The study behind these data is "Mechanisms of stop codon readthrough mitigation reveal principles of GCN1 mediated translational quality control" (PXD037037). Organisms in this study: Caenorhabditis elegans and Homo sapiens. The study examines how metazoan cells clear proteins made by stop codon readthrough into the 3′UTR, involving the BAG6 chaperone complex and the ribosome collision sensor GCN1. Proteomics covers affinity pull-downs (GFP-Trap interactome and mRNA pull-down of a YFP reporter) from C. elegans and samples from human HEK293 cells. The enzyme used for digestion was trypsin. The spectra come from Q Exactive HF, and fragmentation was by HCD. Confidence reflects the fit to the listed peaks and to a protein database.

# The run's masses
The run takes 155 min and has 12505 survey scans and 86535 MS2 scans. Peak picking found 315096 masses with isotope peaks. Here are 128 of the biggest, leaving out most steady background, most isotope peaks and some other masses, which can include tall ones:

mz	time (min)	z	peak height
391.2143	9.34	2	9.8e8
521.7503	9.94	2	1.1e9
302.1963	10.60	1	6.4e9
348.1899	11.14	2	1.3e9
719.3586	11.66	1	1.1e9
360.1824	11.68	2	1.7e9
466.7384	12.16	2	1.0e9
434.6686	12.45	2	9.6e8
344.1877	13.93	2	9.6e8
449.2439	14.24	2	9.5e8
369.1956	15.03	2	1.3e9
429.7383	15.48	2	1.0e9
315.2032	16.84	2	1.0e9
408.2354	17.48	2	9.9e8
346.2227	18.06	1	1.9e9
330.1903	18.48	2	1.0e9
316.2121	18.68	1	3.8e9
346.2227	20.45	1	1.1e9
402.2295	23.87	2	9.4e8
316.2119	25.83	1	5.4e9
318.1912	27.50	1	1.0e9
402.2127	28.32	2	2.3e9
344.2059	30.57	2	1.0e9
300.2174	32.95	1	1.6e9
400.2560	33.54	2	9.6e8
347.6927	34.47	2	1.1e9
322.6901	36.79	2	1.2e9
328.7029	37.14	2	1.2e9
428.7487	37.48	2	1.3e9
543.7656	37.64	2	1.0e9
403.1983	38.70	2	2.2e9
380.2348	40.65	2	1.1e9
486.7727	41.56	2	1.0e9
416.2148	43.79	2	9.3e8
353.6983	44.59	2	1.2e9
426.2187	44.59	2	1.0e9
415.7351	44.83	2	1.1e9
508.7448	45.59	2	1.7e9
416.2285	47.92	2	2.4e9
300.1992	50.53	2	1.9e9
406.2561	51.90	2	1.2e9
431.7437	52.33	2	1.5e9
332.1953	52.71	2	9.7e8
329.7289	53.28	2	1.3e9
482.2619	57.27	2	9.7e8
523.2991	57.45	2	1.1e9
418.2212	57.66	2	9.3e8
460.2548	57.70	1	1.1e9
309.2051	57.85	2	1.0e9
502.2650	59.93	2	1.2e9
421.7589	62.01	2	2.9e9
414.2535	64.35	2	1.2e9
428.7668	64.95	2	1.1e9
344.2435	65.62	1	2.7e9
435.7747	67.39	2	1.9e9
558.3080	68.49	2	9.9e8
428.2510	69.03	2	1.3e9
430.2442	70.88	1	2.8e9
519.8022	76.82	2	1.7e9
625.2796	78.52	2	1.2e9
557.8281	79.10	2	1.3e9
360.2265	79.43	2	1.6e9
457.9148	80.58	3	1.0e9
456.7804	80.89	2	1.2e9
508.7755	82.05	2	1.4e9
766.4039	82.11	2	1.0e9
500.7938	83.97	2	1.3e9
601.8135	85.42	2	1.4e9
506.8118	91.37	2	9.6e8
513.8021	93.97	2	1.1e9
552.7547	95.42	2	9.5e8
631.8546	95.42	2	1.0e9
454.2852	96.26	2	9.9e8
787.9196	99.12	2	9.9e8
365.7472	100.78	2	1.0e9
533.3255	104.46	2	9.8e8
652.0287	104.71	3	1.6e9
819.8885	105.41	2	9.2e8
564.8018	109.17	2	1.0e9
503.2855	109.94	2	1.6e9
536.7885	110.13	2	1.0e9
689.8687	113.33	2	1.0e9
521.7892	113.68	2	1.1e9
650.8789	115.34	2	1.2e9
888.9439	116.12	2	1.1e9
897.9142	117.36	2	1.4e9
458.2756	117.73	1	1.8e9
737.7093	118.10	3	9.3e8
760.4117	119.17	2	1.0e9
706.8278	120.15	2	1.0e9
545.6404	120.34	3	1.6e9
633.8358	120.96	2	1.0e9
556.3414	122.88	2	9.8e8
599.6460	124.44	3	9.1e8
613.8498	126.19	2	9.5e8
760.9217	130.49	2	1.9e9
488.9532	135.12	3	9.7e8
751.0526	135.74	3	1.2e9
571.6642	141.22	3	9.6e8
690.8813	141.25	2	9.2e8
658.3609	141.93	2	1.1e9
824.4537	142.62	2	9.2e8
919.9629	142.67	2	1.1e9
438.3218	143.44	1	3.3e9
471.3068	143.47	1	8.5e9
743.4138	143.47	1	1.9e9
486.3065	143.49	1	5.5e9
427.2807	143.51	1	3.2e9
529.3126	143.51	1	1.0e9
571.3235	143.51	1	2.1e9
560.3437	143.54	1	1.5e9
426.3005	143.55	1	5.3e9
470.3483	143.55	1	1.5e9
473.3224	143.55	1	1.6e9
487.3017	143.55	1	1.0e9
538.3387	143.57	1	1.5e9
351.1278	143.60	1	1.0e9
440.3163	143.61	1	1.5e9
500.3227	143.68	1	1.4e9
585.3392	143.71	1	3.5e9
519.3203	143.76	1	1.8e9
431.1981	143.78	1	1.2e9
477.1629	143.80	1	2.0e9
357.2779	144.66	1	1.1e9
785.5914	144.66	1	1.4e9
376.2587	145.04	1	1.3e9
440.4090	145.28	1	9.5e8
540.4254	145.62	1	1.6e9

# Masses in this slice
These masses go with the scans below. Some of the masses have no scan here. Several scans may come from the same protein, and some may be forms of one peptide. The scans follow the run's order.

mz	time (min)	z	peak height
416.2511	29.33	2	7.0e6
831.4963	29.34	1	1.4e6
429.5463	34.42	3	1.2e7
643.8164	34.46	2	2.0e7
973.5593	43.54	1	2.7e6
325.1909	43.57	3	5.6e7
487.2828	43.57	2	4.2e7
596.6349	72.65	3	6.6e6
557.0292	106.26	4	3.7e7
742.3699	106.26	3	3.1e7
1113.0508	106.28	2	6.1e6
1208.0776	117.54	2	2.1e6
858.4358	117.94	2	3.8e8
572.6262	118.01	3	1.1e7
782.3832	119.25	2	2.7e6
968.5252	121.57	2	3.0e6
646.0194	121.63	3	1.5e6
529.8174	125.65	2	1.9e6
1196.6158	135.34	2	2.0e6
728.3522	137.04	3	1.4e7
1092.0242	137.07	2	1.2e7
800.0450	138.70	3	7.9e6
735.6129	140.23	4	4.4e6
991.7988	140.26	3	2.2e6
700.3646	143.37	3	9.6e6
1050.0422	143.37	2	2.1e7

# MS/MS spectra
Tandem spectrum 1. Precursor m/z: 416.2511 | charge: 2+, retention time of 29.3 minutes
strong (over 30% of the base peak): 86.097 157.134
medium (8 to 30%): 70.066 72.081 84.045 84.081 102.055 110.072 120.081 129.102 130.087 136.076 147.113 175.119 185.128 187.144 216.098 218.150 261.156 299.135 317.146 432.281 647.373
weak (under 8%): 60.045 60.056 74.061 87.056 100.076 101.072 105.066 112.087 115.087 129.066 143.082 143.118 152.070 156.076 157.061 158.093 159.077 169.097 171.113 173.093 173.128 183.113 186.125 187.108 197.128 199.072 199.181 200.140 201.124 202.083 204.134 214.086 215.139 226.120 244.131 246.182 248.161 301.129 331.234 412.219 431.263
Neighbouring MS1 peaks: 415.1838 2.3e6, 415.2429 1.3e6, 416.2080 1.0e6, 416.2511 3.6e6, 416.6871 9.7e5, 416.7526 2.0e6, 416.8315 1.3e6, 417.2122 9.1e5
Proposed peptide: AISQTLAK (prob. 85%) or something else (prob. 15%)
Annotation: y_1 +K (147.113); y_2 +A (218.150); y_3 +L (331.234); y_4 +T (432.281); y_6 +SQ (647.373); b_2 +AI (185.128); y_1-18 (129.102); y_1-17 (130.087); y_2-18 (200.140); y_2-17 (201.124); a_2 (157.134); TL-28 internal (187.144); TL-18 internal (197.128); TL internal (215.139); SQ internal (216.098); SQT-18 internal (299.135); SQT internal (317.146); immonium S (60.045); immonium T (74.061); immonium Q-17 (84.045); immonium K-17 (84.081); immonium L/I (86.097); immonium Q (101.072)

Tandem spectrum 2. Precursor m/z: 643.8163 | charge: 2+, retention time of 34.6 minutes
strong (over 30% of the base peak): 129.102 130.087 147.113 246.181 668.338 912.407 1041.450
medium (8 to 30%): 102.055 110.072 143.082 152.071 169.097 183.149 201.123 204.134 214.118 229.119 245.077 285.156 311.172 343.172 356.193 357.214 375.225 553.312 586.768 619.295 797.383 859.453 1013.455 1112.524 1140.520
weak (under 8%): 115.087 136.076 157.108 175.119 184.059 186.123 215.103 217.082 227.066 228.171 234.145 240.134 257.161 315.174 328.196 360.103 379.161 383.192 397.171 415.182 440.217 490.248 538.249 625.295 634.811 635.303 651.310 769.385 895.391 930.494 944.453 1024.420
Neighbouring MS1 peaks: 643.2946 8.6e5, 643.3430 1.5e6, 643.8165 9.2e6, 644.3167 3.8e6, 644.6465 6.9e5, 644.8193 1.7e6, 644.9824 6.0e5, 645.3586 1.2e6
Proposed peptide: RGEPLDEDEVK (prob. 99%)
Annotation: y_1 +K (147.113); y_2 +V (246.181); y_3 +E (375.225); y_4 +D (490.248); y_5 +E (619.295); y_8 +PLD (944.453); b_3 +RGE (343.172); b_5 +PL (553.312); b_6 +D (668.338); b_7 +E (797.383); b_8 +D (912.407); b_9 +E (1041.450); b_10 +V (1140.520); y_1-18 (129.102); y_1-17 (130.087); y_2-18 (228.171); y_3-18 (357.214); y_10-18 (1112.524); b_6-17 (651.310); b_9-17 (1024.420); a_3 (315.174); a_7 (769.385); a_9 (1013.455); prec-18^2 (634.811); prec-17^2 (635.303); LD-28 internal (201.123); DE-28 internal (217.082); DE-18 internal (227.066); LD internal (229.119); DE internal (245.077); DED internal (360.103); immonium E (102.055)

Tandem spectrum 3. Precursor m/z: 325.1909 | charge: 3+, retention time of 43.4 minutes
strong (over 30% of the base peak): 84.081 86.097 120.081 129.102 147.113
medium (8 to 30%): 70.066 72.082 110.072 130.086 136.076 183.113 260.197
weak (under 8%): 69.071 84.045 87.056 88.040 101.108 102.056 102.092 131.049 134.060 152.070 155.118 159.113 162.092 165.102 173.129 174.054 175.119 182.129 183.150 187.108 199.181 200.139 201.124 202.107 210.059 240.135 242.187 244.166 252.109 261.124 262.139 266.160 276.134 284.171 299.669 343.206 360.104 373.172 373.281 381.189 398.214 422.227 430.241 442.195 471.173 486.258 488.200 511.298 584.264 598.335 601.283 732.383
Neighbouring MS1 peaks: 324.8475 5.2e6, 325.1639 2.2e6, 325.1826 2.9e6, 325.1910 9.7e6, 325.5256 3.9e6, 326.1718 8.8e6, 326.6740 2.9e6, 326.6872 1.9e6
Proposed peptide: IKEDDLIK (prob. 99%)
Annotation: y_1 +K (147.113); y_2 +I (260.197); y_3 +L (373.281); y_6 +EDD (732.383); b_2 +IK (242.187); b_4 +ED (486.258); b_5 +D (601.283); y_1-18 (129.102); y_1-17 (130.086); y_7-17^2 (422.227); EDD internal (360.104); KED internal (373.172); KEDD internal (488.200); immonium E-18 (84.045); immonium K-17 (84.081); immonium L/I (86.097); immonium D (88.040); immonium K (101.108); immonium E (102.056)

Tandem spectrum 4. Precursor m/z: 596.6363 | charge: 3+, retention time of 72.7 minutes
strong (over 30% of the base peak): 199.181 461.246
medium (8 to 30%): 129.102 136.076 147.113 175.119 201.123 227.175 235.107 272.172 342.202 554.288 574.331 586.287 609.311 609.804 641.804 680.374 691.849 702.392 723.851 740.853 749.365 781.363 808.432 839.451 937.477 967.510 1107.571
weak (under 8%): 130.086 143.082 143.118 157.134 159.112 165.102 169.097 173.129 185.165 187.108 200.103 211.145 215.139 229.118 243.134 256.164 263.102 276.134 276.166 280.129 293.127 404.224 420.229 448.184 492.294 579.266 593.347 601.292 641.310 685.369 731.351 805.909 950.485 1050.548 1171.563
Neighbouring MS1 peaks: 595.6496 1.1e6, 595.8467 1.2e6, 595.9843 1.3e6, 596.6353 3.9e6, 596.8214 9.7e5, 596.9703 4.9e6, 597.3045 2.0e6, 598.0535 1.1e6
Proposed peptide: LIDFQGM[Oxidation]QHQIGQTR (prob. 99%)
Annotation: y_1 +R (175.119); y_2 +T (276.166); y_3 +Q (404.224); y_4 +G (461.246); y_5 +I (574.331); y_6 +Q (702.392); y_7 +H (839.451); y_7^2 (420.229); y_8 +Q (967.510); y_10 +GM[Oxidation] (1171.563); y_10^2 (586.287); y_12^2 +FQ (723.851); y_13^2 +D (781.363); b_2 +LI (227.175); b_3 +D (342.202); y_6-17 (685.369); y_8-17 (950.485); y_9-64 (1050.548); y_10-64 (1107.571); y_10-64^2 (554.288); y_11-18^2 (641.310); y_11-17^2 (641.804); y_12-64^2 (691.849); y_13-64^2 (749.365); a_2 (199.181); ID-28 internal (201.123); ID internal (229.118); DF-28 internal (235.107); DF internal (263.102); FQ internal (276.134); DFQG internal (448.184)

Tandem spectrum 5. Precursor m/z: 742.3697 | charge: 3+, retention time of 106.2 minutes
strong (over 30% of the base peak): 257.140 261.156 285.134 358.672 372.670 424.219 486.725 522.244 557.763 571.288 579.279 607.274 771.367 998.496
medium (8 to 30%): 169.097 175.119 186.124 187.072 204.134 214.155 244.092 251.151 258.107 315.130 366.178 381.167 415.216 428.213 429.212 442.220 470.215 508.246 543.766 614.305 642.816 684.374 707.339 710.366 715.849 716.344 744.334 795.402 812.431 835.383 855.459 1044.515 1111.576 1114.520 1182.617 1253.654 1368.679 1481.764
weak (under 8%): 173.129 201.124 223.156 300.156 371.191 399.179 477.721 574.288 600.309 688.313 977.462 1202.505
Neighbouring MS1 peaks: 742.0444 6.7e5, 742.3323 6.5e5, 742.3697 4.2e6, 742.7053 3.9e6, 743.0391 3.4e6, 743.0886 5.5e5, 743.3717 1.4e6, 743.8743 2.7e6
Proposed peptide: HFNAHHLDAALGEQLFYGGK (prob. 99%)
Annotation: y_2 +GK (204.134); y_3 +G (261.156); y_4 +Y (424.219); y_5 +F (571.288); y_6 +L (684.374); y_7 +Q (812.431); y_9 +GE (998.496); y_10 +L (1111.576); y_11 +A (1182.617); y_12 +A (1253.654); y_13 +D (1368.679); y_14 +L (1481.764); y_19^2 (1044.515); b_2 +HF (285.134); b_3 +N (399.179); b_4 +A (470.215); b_5 +H (607.274); b_6 +H (744.334); b_6^2 (372.670); b_7^2 +L (429.212); b_8^2 +D (486.725); b_9^2 +A (522.244); b_10 +A (1114.520); b_10^2 (557.763); b_11^2 +L (614.305); b_12^2 +G (642.816); b_13^2 +E (707.339); b_14^2 +Q (771.367); y_2-18 (186.124); y_7-17 (795.402); b_3-18 (381.167); b_8-18^2 (477.721); a_2 (257.140); a_4 (442.220); a_5 (579.279); DA internal (187.072); HL-28 internal (223.156); HL internal (251.151); EQ internal (258.107); LDA internal (300.156); GEQ internal (315.130); HLD internal (366.178); EQL internal (371.191); LGEQ internal (428.213)

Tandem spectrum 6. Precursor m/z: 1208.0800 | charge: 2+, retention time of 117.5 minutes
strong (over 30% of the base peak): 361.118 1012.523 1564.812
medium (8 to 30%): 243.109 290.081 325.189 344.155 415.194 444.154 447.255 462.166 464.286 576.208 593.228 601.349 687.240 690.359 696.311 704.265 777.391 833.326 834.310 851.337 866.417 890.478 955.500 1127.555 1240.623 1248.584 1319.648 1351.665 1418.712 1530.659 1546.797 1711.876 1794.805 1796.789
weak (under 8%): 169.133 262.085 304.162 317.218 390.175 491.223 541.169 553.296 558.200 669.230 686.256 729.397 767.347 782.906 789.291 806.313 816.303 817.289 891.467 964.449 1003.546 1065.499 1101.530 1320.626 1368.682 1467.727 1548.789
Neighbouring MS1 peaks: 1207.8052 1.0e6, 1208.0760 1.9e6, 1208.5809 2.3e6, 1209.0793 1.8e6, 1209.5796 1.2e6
Proposed peptide: C[Carbamidomethyl]EATNQFPVQIDGPEQHFAVK (prob. 99%)
Annotation: y_3 +AVK (317.218); y_4 +F (464.286); y_5 +H (601.349); y_6 +Q (729.397); y_8 +PE (955.500); y_9 +G (1012.523); y_10 +D (1127.555); y_11 +I (1240.623); y_12 +Q (1368.682); y_14 +PV (1564.812); y_14^2 (782.906); y_15 +F (1711.876); b_2 +C[Carbamidomethyl]E (290.081); b_3 +A (361.118); b_4 +T (462.166); b_5 +N (576.208); b_6 +Q (704.265); b_7 +F (851.337); y_4-17 (447.255); y_12-17 (1351.665); y_14-18 (1546.797); b_4-18 (444.154); b_5-18 (558.200); b_6-18 (686.256); b_6-17 (687.240); b_7-18 (833.326); b_7-17 (834.310); b_16-18 (1796.789); a_2 (262.085); NQ internal (243.109); PVQ internal (325.189); TNQ internal (344.155); NQF internal (390.175); ATNQ internal (415.194); TNQF internal (491.223); PVQID internal (553.296)

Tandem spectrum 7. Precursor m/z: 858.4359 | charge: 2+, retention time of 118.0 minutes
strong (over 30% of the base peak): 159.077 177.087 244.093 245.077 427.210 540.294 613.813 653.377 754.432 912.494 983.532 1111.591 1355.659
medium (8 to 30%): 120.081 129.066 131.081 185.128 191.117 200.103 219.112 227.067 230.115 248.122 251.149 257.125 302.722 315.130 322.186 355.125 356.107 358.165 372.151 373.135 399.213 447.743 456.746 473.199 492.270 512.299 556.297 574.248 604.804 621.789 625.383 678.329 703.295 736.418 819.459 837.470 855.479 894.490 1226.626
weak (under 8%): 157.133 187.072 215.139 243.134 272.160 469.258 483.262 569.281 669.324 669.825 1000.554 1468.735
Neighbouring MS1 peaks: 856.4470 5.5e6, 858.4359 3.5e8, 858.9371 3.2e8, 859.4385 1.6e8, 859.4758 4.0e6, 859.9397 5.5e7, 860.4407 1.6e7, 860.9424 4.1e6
Proposed peptide: AFAHLITTGAQDELASA (prob. 99%)
Annotation: y_2 +SA (177.087); y_3 +A (248.122); b_2 +AF (219.112); b_4 +AH (427.210); b_5 +L (540.294); b_6 +I (653.377); b_7 +T (754.432); b_8 +T (855.479); b_9 +G (912.494); b_10 +A (983.532); b_10^2 (492.270); b_11 +Q (1111.591); b_11^2 (556.297); b_12 +D (1226.626); b_12^2 (613.813); b_13 +E (1355.659); b_13^2 (678.329); b_14 +L (1468.735); y_2-18 (159.077); y_3-18 (230.115); b_7-18 (736.418); b_8-18 (837.470); b_9-18 (894.490); b_9-18^2 (447.743); b_10-18^2 (483.262); b_12-18^2 (604.804); b_13-18^2 (669.324); b_13-17^2 (669.825); a_2 (191.117); a_4 (399.213); a_5 (512.299); a_6 (625.383); GA internal (129.066); LA-28 internal (157.133); LA internal (185.128); AQ internal (200.103); IT internal (215.139); DE-18 internal (227.067); EL internal (243.134); QD internal (244.093); DE internal (245.077); HL internal (251.149); GAQ internal (257.125); LAS internal (272.160); AQD internal (315.130); AHL internal (322.186); QDE-18 internal (355.125); GAQD internal (372.151); QDE internal (373.135); FAHL internal (469.258); immonium F (120.081)

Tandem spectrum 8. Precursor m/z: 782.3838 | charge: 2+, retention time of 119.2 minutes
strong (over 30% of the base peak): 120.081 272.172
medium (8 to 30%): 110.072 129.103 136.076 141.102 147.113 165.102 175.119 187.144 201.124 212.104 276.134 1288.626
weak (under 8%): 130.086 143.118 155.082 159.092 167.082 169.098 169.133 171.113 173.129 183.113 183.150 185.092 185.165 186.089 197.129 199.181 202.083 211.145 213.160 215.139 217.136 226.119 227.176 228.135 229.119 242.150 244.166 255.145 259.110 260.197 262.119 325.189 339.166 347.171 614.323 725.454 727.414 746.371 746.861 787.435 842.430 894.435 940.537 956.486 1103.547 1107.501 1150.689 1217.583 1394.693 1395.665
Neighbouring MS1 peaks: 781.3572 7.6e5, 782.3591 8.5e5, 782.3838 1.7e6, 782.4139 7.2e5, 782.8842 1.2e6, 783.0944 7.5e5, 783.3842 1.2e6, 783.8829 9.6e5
Proposed peptide: FQANFNDIINDPR (prob. 99%)
Annotation: y_1 +R (175.119); y_2 +P (272.172); y_5 +IND (614.323); y_6 +I (727.414); y_7 +D (842.430); y_8 +N (956.486); y_9 +F (1103.547); y_10 +N (1217.583); y_11 +A (1288.626); b_2 +FQ (276.134); b_3 +A (347.171); y_2-17 (255.145); b_2-17 (259.110); AN internal (186.089); II-28 internal (199.181); DI-28 internal (201.124); II internal (227.176); IN internal (228.135); DI internal (229.119); NF internal (262.119); immonium F (120.081)

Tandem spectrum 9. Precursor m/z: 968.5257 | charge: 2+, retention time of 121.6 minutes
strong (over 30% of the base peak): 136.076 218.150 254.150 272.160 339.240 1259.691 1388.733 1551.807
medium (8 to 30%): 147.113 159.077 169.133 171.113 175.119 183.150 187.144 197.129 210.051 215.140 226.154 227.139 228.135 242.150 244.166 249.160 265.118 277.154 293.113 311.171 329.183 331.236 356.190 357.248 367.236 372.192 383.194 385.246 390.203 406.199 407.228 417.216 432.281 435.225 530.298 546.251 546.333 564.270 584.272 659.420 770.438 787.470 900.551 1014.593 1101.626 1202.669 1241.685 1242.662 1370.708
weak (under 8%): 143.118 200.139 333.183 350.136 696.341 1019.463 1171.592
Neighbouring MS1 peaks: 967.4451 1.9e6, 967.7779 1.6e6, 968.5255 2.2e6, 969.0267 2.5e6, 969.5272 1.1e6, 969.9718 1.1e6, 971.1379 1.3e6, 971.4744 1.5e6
Proposed peptide: IGTIYEGTSNIQLNTIAK (prob. 99%)
Annotation: y_1 +K (147.113); y_2 +A (218.150); y_3 +I (331.236); y_4 +T (432.281); y_5 +N (546.333); y_6 +L (659.420); y_7 +Q (787.470); y_8 +I (900.551); y_9 +N (1014.593); y_10 +S (1101.626); y_11 +T (1202.669); y_12 +G (1259.691); y_13 +E (1388.733); y_14 +Y (1551.807); b_2 +IG (171.113); b_3 +T (272.160); b_4 +I (385.246); y_2-18 (200.139); y_7-17 (770.438); y_12-18 (1241.685); y_12-17 (1242.662); y_13-18 (1370.708); b_3-18 (254.150); b_4-18 (367.236); b_5-18 (530.298); b_10-17 (1019.463); a_2 (143.118); a_3 (244.166); a_4 (357.248); GT internal (159.077); TI-28 internal (187.144); TI-18 internal (197.129); TI internal (215.140); NI internal (228.135); IQ internal (242.150); IY-28 internal (249.160); YE-28 internal (265.118); IY internal (277.154); YE internal (293.113); LNT-18 internal (311.171); LNT internal (329.183); YEG internal (350.136); NIQ internal (356.190); IYE internal (406.199); GTIY internal (435.225); immonium Y (136.076)

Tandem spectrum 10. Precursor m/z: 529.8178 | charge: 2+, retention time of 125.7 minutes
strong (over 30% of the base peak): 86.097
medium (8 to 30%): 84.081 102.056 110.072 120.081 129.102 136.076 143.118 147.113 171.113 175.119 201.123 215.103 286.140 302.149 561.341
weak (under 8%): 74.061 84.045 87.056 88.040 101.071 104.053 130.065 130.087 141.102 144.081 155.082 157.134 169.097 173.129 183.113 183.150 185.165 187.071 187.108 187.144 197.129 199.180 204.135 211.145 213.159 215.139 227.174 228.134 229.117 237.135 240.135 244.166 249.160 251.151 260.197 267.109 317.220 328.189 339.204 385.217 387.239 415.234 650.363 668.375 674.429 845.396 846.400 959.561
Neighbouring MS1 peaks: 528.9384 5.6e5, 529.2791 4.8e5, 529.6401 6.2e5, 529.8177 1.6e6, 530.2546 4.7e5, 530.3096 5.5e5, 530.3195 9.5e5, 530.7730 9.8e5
Proposed peptide: VN[Deamidated]AVLPGFIK (prob. 99%)
Annotation: y_1 +K (147.113); y_2 +I (260.197); y_5 +PGF (561.341); y_6 +L (674.429); y_9 +N[Deamidated]AV (959.561); b_2 +VN[Deamidated] (215.103); b_3 +A (286.140); y_1-18 (129.102); y_1-17 (130.087); a_2 (187.108); PGF internal (302.149); LPGF internal (415.234); immonium K-17 (84.081); immonium L/I (86.097); immonium F (120.081)

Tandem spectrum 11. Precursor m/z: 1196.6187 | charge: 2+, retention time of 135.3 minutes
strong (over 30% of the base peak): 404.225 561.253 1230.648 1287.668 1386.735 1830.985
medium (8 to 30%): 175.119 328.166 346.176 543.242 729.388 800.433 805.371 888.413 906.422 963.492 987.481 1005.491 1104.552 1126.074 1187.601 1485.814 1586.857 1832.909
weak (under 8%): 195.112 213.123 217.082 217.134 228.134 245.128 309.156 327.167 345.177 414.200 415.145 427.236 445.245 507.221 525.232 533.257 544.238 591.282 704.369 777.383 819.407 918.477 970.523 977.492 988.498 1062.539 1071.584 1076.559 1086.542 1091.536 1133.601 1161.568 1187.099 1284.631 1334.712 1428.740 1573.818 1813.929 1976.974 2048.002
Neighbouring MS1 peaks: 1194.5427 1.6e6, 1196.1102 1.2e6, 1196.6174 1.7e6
Proposed peptide: KSESEPFTVVGPAVYAPLDSAAR with an M+1 precursor (prob. 99%)
Annotation: y_1 +R (175.119); y_4 +SAA (404.225); y_7 +PLD (729.388); y_8 +A (800.433); y_9 +Y (963.492); y_11 +AV (1133.601); y_12 +P (1230.648); y_13 +G (1287.668); y_14 +V (1386.735); y_15 +V (1485.814); y_16 +T (1586.857); y_18 +PF (1830.985); b_3 +KSE (345.177); b_5 +SE (561.253); b_7 +PF (805.371); b_8 +T (906.422); b_9 +V (1005.491); b_10 +V (1104.552); b_11 +G (1161.568); b_14 +PAV (1428.740); y_18-17 (1813.929); b_3-18 (327.167); b_4-18 (414.200); b_5-18 (543.242); b_8-18 (888.413); b_9-18 (987.481); b_10-18 (1086.542); a_5 (533.257); a_7 (777.383); a_9 (977.492); a_10 (1076.559); prec-18^2 (1187.099); prec-17^2 (1187.601); SE internal (217.082); PF-28 internal (217.134); PF internal (245.128); PFT-18 internal (328.166); PFT internal (346.176); PFTV internal (445.245)

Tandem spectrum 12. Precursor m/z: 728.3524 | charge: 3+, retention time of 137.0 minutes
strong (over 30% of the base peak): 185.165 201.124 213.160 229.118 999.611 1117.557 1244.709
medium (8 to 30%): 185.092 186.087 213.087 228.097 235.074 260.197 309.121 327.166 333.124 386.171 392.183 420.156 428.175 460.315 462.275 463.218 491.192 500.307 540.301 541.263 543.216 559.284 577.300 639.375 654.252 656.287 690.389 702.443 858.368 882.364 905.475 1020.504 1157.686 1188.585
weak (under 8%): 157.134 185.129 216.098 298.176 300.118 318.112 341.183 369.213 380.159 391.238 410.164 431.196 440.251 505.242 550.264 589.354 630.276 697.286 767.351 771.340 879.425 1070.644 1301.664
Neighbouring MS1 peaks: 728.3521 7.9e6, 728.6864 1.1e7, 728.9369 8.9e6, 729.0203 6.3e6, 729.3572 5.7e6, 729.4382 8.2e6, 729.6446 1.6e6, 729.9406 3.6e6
Proposed peptide: DLYASM[Oxidation]GQIAPDSQIDAMIK (prob. 99%)
Annotation: y_2 +IK (260.197); y_3 +M (391.238); y_4 +A (462.275); y_5 +D (577.300); y_6 +I (690.389); y_8 +SQ (905.475); y_9 +D (1020.504); y_10 +P (1117.557); y_10^2 (559.284); y_11 +A (1188.585); y_12 +I (1301.664); b_2 +DL (229.118); b_3 +Y (392.183); b_4 +A (463.218); b_6 +SM[Oxidation] (697.286); b_8 +GQ (882.364); a_2 (201.124); IA-28 internal (157.134); PD-28 internal (185.092); IA internal (185.129); GQ internal (186.087); PD internal (213.087); SQ internal (216.098); SM[Oxidation] internal (235.074); PDS internal (300.118); DAM internal (318.112); M[Oxidation]GQ internal (333.124); SM[Oxidation]GQ internal (420.156); PDSQ internal (428.175); IDAM internal (431.196); PDSQI internal (541.263); PDSQID internal (656.287)

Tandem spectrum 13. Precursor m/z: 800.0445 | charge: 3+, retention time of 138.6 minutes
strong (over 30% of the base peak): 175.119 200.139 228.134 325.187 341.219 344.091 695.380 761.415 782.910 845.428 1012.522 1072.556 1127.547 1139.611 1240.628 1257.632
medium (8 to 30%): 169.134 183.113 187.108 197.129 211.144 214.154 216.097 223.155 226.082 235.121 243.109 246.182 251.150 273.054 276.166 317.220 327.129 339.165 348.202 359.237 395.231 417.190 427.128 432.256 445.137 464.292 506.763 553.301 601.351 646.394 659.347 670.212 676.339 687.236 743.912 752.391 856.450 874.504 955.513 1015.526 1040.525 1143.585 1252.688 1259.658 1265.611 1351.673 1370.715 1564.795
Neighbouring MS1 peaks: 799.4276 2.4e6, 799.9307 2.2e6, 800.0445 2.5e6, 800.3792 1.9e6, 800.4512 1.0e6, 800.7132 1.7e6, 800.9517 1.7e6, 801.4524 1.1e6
Against scan 6, the neutral mass is about 17.03 Da lighter. Shared peaks include scan 6's y_4, y_5, y_8, y_9, y_10, y_11, y_14 and y_14^2. Shifted by that mass: scan 6's b_2 to 273.054, b_3 to 344.091, b_4 to 445.137, b_6 to 687.236.
Proposed peptide: C[Pyro-carbamidomethyl]EATNQFPVQIDGPEQHFAVK (prob. 75%) or something else (prob. 25%)
Annotation: y_2 +VK (246.182); y_3 +A (317.220); y_4 +F (464.292); y_5 +H (601.351); y_8 +PEQ (955.513); y_9 +G (1012.522); y_9^2 (506.763); y_10 +D (1127.547); y_11 +I (1240.628); y_14 +PVQ (1564.795); y_14^2 (782.910); y_15^2 +F (856.450); b_2 +C[Pyro-carbamidomethyl]E (273.054); b_3 +A (344.091); b_4 +T (445.137); b_6 +NQ (687.236); y_12-17 (1351.673); y_12-17^2 (676.339); b_4-18 (427.128); b_6-17 (670.212); PVQ internal (325.187); VQI internal (341.219); PVQID internal (553.301)

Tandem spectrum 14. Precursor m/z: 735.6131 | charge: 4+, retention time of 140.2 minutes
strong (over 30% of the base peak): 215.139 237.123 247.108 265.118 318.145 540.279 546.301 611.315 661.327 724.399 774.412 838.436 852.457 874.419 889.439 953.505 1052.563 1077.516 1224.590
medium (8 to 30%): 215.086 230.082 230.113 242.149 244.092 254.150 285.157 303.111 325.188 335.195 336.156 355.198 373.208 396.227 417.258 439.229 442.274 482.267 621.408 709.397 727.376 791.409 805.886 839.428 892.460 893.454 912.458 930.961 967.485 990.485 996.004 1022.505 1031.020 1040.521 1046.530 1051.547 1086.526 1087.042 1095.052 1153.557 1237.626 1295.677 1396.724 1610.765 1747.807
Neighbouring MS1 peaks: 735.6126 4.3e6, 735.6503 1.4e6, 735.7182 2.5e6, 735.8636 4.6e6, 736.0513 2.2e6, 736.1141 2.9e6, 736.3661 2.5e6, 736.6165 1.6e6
Proposed peptide: YTAMGNLQTVIHGESLFSTDIDENRK (prob. 99%)
Annotation: y_3 +NRK (417.258); y_4 +E (546.301); y_5 +D (661.327); y_6 +I (774.412); y_7 +D (889.439); y_8 +T (990.485); y_9 +S (1077.516); y_10 +F (1224.590); y_14 (1610.765); y_14^2 (805.886); y_15^2 +H (874.419); y_16^2 +I (930.961); y_18^2 +TV (1031.020); y_19^2 +Q (1095.052); b_2 +YT (265.118); b_3 +A (336.156); y_18-17^2 (1022.505); y_19-17^2 (1086.526); b_2-18 (247.108); b_3-18 (318.145); a_2 (237.123); QT internal (230.113); LQ internal (242.149); EN internal (244.092); GNL internal (285.157); MGN internal (303.111)
Likely also present: LTGTLEGHTGWVTQIATYTR [z=3] - b_2 (215.139); b_4 (373.208); y_3 (439.229); y_4 (540.279); y_5 (611.315); y_6 (724.399); y_7 (852.457); y_8 (953.505); b_10 (967.485); y_11 (1295.677); y_12 (1396.724)

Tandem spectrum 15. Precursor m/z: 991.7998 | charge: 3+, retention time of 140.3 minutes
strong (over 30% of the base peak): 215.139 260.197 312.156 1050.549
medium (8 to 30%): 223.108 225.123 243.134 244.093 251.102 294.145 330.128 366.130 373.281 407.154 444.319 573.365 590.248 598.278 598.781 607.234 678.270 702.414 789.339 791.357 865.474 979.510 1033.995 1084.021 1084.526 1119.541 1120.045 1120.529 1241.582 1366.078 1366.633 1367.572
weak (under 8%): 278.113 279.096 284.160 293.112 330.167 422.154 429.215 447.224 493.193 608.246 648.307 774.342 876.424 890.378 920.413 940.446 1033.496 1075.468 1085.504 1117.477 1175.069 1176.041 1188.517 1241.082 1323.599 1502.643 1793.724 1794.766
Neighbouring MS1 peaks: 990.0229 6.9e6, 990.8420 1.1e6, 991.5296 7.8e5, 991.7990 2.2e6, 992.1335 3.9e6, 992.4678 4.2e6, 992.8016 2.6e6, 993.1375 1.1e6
Proposed peptide: ELSYDQATWERDDSNIANYEEAIIK (prob. 99%)
Annotation: y_2 +IK (260.197); y_3 +I (373.281); y_4 +A (444.319); y_5 +E (573.365); y_7 +YE (865.474); y_8 +N (979.510); y_9 +A (1050.549); y_16^2 (940.446); y_17^2 +W (1033.496); y_18^2 +T (1084.021); y_19^2 +A (1119.541); y_21^2 +DQ (1241.082); b_2 +EL (243.134); b_3 +S (330.167); b_2-18 (225.123); b_3-18 (312.156); b_5-18 (590.248); b_7-18 (789.339); b_15-17 (1793.724); a_2 (215.139); SY-28 internal (223.108); DQ internal (244.093); SY internal (251.102); NY internal (278.113); YD internal (279.096); YE internal (293.112); EEA internal (330.128); SYD internal (366.130); YDQ internal (407.154); YEE internal (422.154); YEEA internal (493.193); y_17^2 iso1 (1033.995); y_18^2 iso1 (1084.526); y_19^2 iso1 (1120.045)

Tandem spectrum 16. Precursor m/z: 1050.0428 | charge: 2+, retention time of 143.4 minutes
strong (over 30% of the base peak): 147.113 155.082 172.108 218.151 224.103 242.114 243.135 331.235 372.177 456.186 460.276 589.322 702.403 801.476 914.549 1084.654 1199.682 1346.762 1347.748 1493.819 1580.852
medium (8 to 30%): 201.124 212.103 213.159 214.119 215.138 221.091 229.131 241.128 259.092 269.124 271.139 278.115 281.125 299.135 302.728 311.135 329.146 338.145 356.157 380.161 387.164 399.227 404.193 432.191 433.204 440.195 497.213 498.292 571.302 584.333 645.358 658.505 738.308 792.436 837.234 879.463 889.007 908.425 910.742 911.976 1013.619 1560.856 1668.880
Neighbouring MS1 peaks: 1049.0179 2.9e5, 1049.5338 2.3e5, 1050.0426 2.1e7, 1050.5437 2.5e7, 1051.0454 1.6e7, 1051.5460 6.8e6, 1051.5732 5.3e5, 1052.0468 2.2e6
Proposed peptide: YGGPGSSFFDAVLVIEELAK (prob. 99%)
Annotation: y_1 +K (147.113); y_2 +A (218.151); y_3 +L (331.235); y_4 +E (460.276); y_5 +E (589.322); y_6 +I (702.403); y_7 +V (801.476); y_8 +L (914.549); y_9 +V (1013.619); y_10 +A (1084.654); y_11 +D (1199.682); y_12 +F (1346.762); y_13 +F (1493.819); y_14 +S (1580.852); b_2 +YG (221.091); b_3 +G (278.115); b_5 +PG (432.191); y_2-17 (201.124); y_5-18 (571.302); a_5 (404.193); GP internal (155.082); GGP internal (212.103); VL internal (213.159); IE-28 internal (215.138); PGS-18 internal (224.103); PGS internal (242.114); IE internal (243.135); EE internal (259.092); GGPG internal (269.124); GPGS internal (299.135); PGSS internal (329.146); IEE internal (372.177); FDAV internal (433.204)

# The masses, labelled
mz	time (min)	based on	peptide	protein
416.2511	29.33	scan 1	AISQTLAK	dhs-25
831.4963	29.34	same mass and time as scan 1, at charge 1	AISQTLAK	dhs-25
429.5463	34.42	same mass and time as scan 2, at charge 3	RGEPLDEDEVK	mlc-2 (or a close relative)
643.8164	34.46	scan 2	RGEPLDEDEVK	mlc-2 (or a close relative)
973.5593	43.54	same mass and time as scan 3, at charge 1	IKEDDLIK	mlc-2 (or a close relative)
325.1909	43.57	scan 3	IKEDDLIK	mlc-2 (or a close relative)
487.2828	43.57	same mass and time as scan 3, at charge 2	IKEDDLIK	mlc-2 (or a close relative)
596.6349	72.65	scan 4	LIDFQGM[Oxidation]QHQIGQTR	acdh-3
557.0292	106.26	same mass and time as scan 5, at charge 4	HFNAHHLDAALGEQLFYGGK	eef-1B.2
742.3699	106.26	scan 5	HFNAHHLDAALGEQLFYGGK	eef-1B.2
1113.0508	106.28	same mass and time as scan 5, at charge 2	HFNAHHLDAALGEQLFYGGK	eef-1B.2
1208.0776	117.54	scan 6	C[Carbamidomethyl]EATNQFPVQIDGPEQHFAVK	zig-11
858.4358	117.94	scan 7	AFAHLITTGAQDELASA	mlc-2 (or a close relative)
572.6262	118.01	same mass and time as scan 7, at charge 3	AFAHLITTGAQDELASA	mlc-2 (or a close relative)
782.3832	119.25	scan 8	FQANFNDIINDPR	let-418
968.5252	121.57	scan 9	IGTIYEGTSNIQLNTIAK	acdh-3
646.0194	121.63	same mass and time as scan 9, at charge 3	IGTIYEGTSNIQLNTIAK	acdh-3
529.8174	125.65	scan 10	VN[Deamidated]AVLPGFIK	dhs-25
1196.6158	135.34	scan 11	KSESEPFTVVGPAVYAPLDSAAR with an M+1 precursor	zig-11
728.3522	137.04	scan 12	DLYASM[Oxidation]GQIAPDSQIDAMIK	mlc-2 (or a close relative)
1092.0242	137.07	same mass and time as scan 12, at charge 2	DLYASM[Oxidation]GQIAPDSQIDAMIK	mlc-2 (or a close relative)
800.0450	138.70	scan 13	C[Pyro-carbamidomethyl]EATNQFPVQIDGPEQHFAVK (uncertain)	zig-11, if the peptide is right
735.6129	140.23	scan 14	YTAMGNLQTVIHGESLFSTDIDENRK	zig-11
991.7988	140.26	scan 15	ELSYDQATWERDDSNIANYEEAIIK	let-418
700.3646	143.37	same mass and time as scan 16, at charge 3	YGGPGSSFFDAVLVIEELAK	acdh-3
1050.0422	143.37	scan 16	YGGPGSSFFDAVLVIEELAK	acdh-3

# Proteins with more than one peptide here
- Scans 1 and 10: 2 peptides of (3R)-3-hydroxyacyl-CoA dehydrogenase (dhs-25, Q19246). These scans cover residues 22-29 and 181-190 of its 248 residues.
- Scans 2, 3, 7 and 12: 4 peptides of Myosin regulatory light chain 2 (mlc-2, P19626). These scans cover residues 51-70, 113-120, 126-136 and 154-170 of its 170 residues. Each could also come from a close relative.
- Scans 4, 9 and 16: 3 peptides of Short/branched chain specific acyl-CoA dehydrogenase, mitochondrial (acdh-3, O44549). These scans cover residues 94-113, 309-323 and 392-409 of its 419 residues.
- Scans 6, 11 and 14: 3 peptides of Ig-like domain-containing protein (zig-11, Q9BPN5). These scans cover residues 30-55, 147-169 and 219-239 of its 304 residues. Scan 13 may belong here too.
- Scans 8 and 15: 2 peptides of Protein let-418 (let-418, G5EBZ4). These scans cover residues 513-537 and 1548-1560 of its 1829 residues.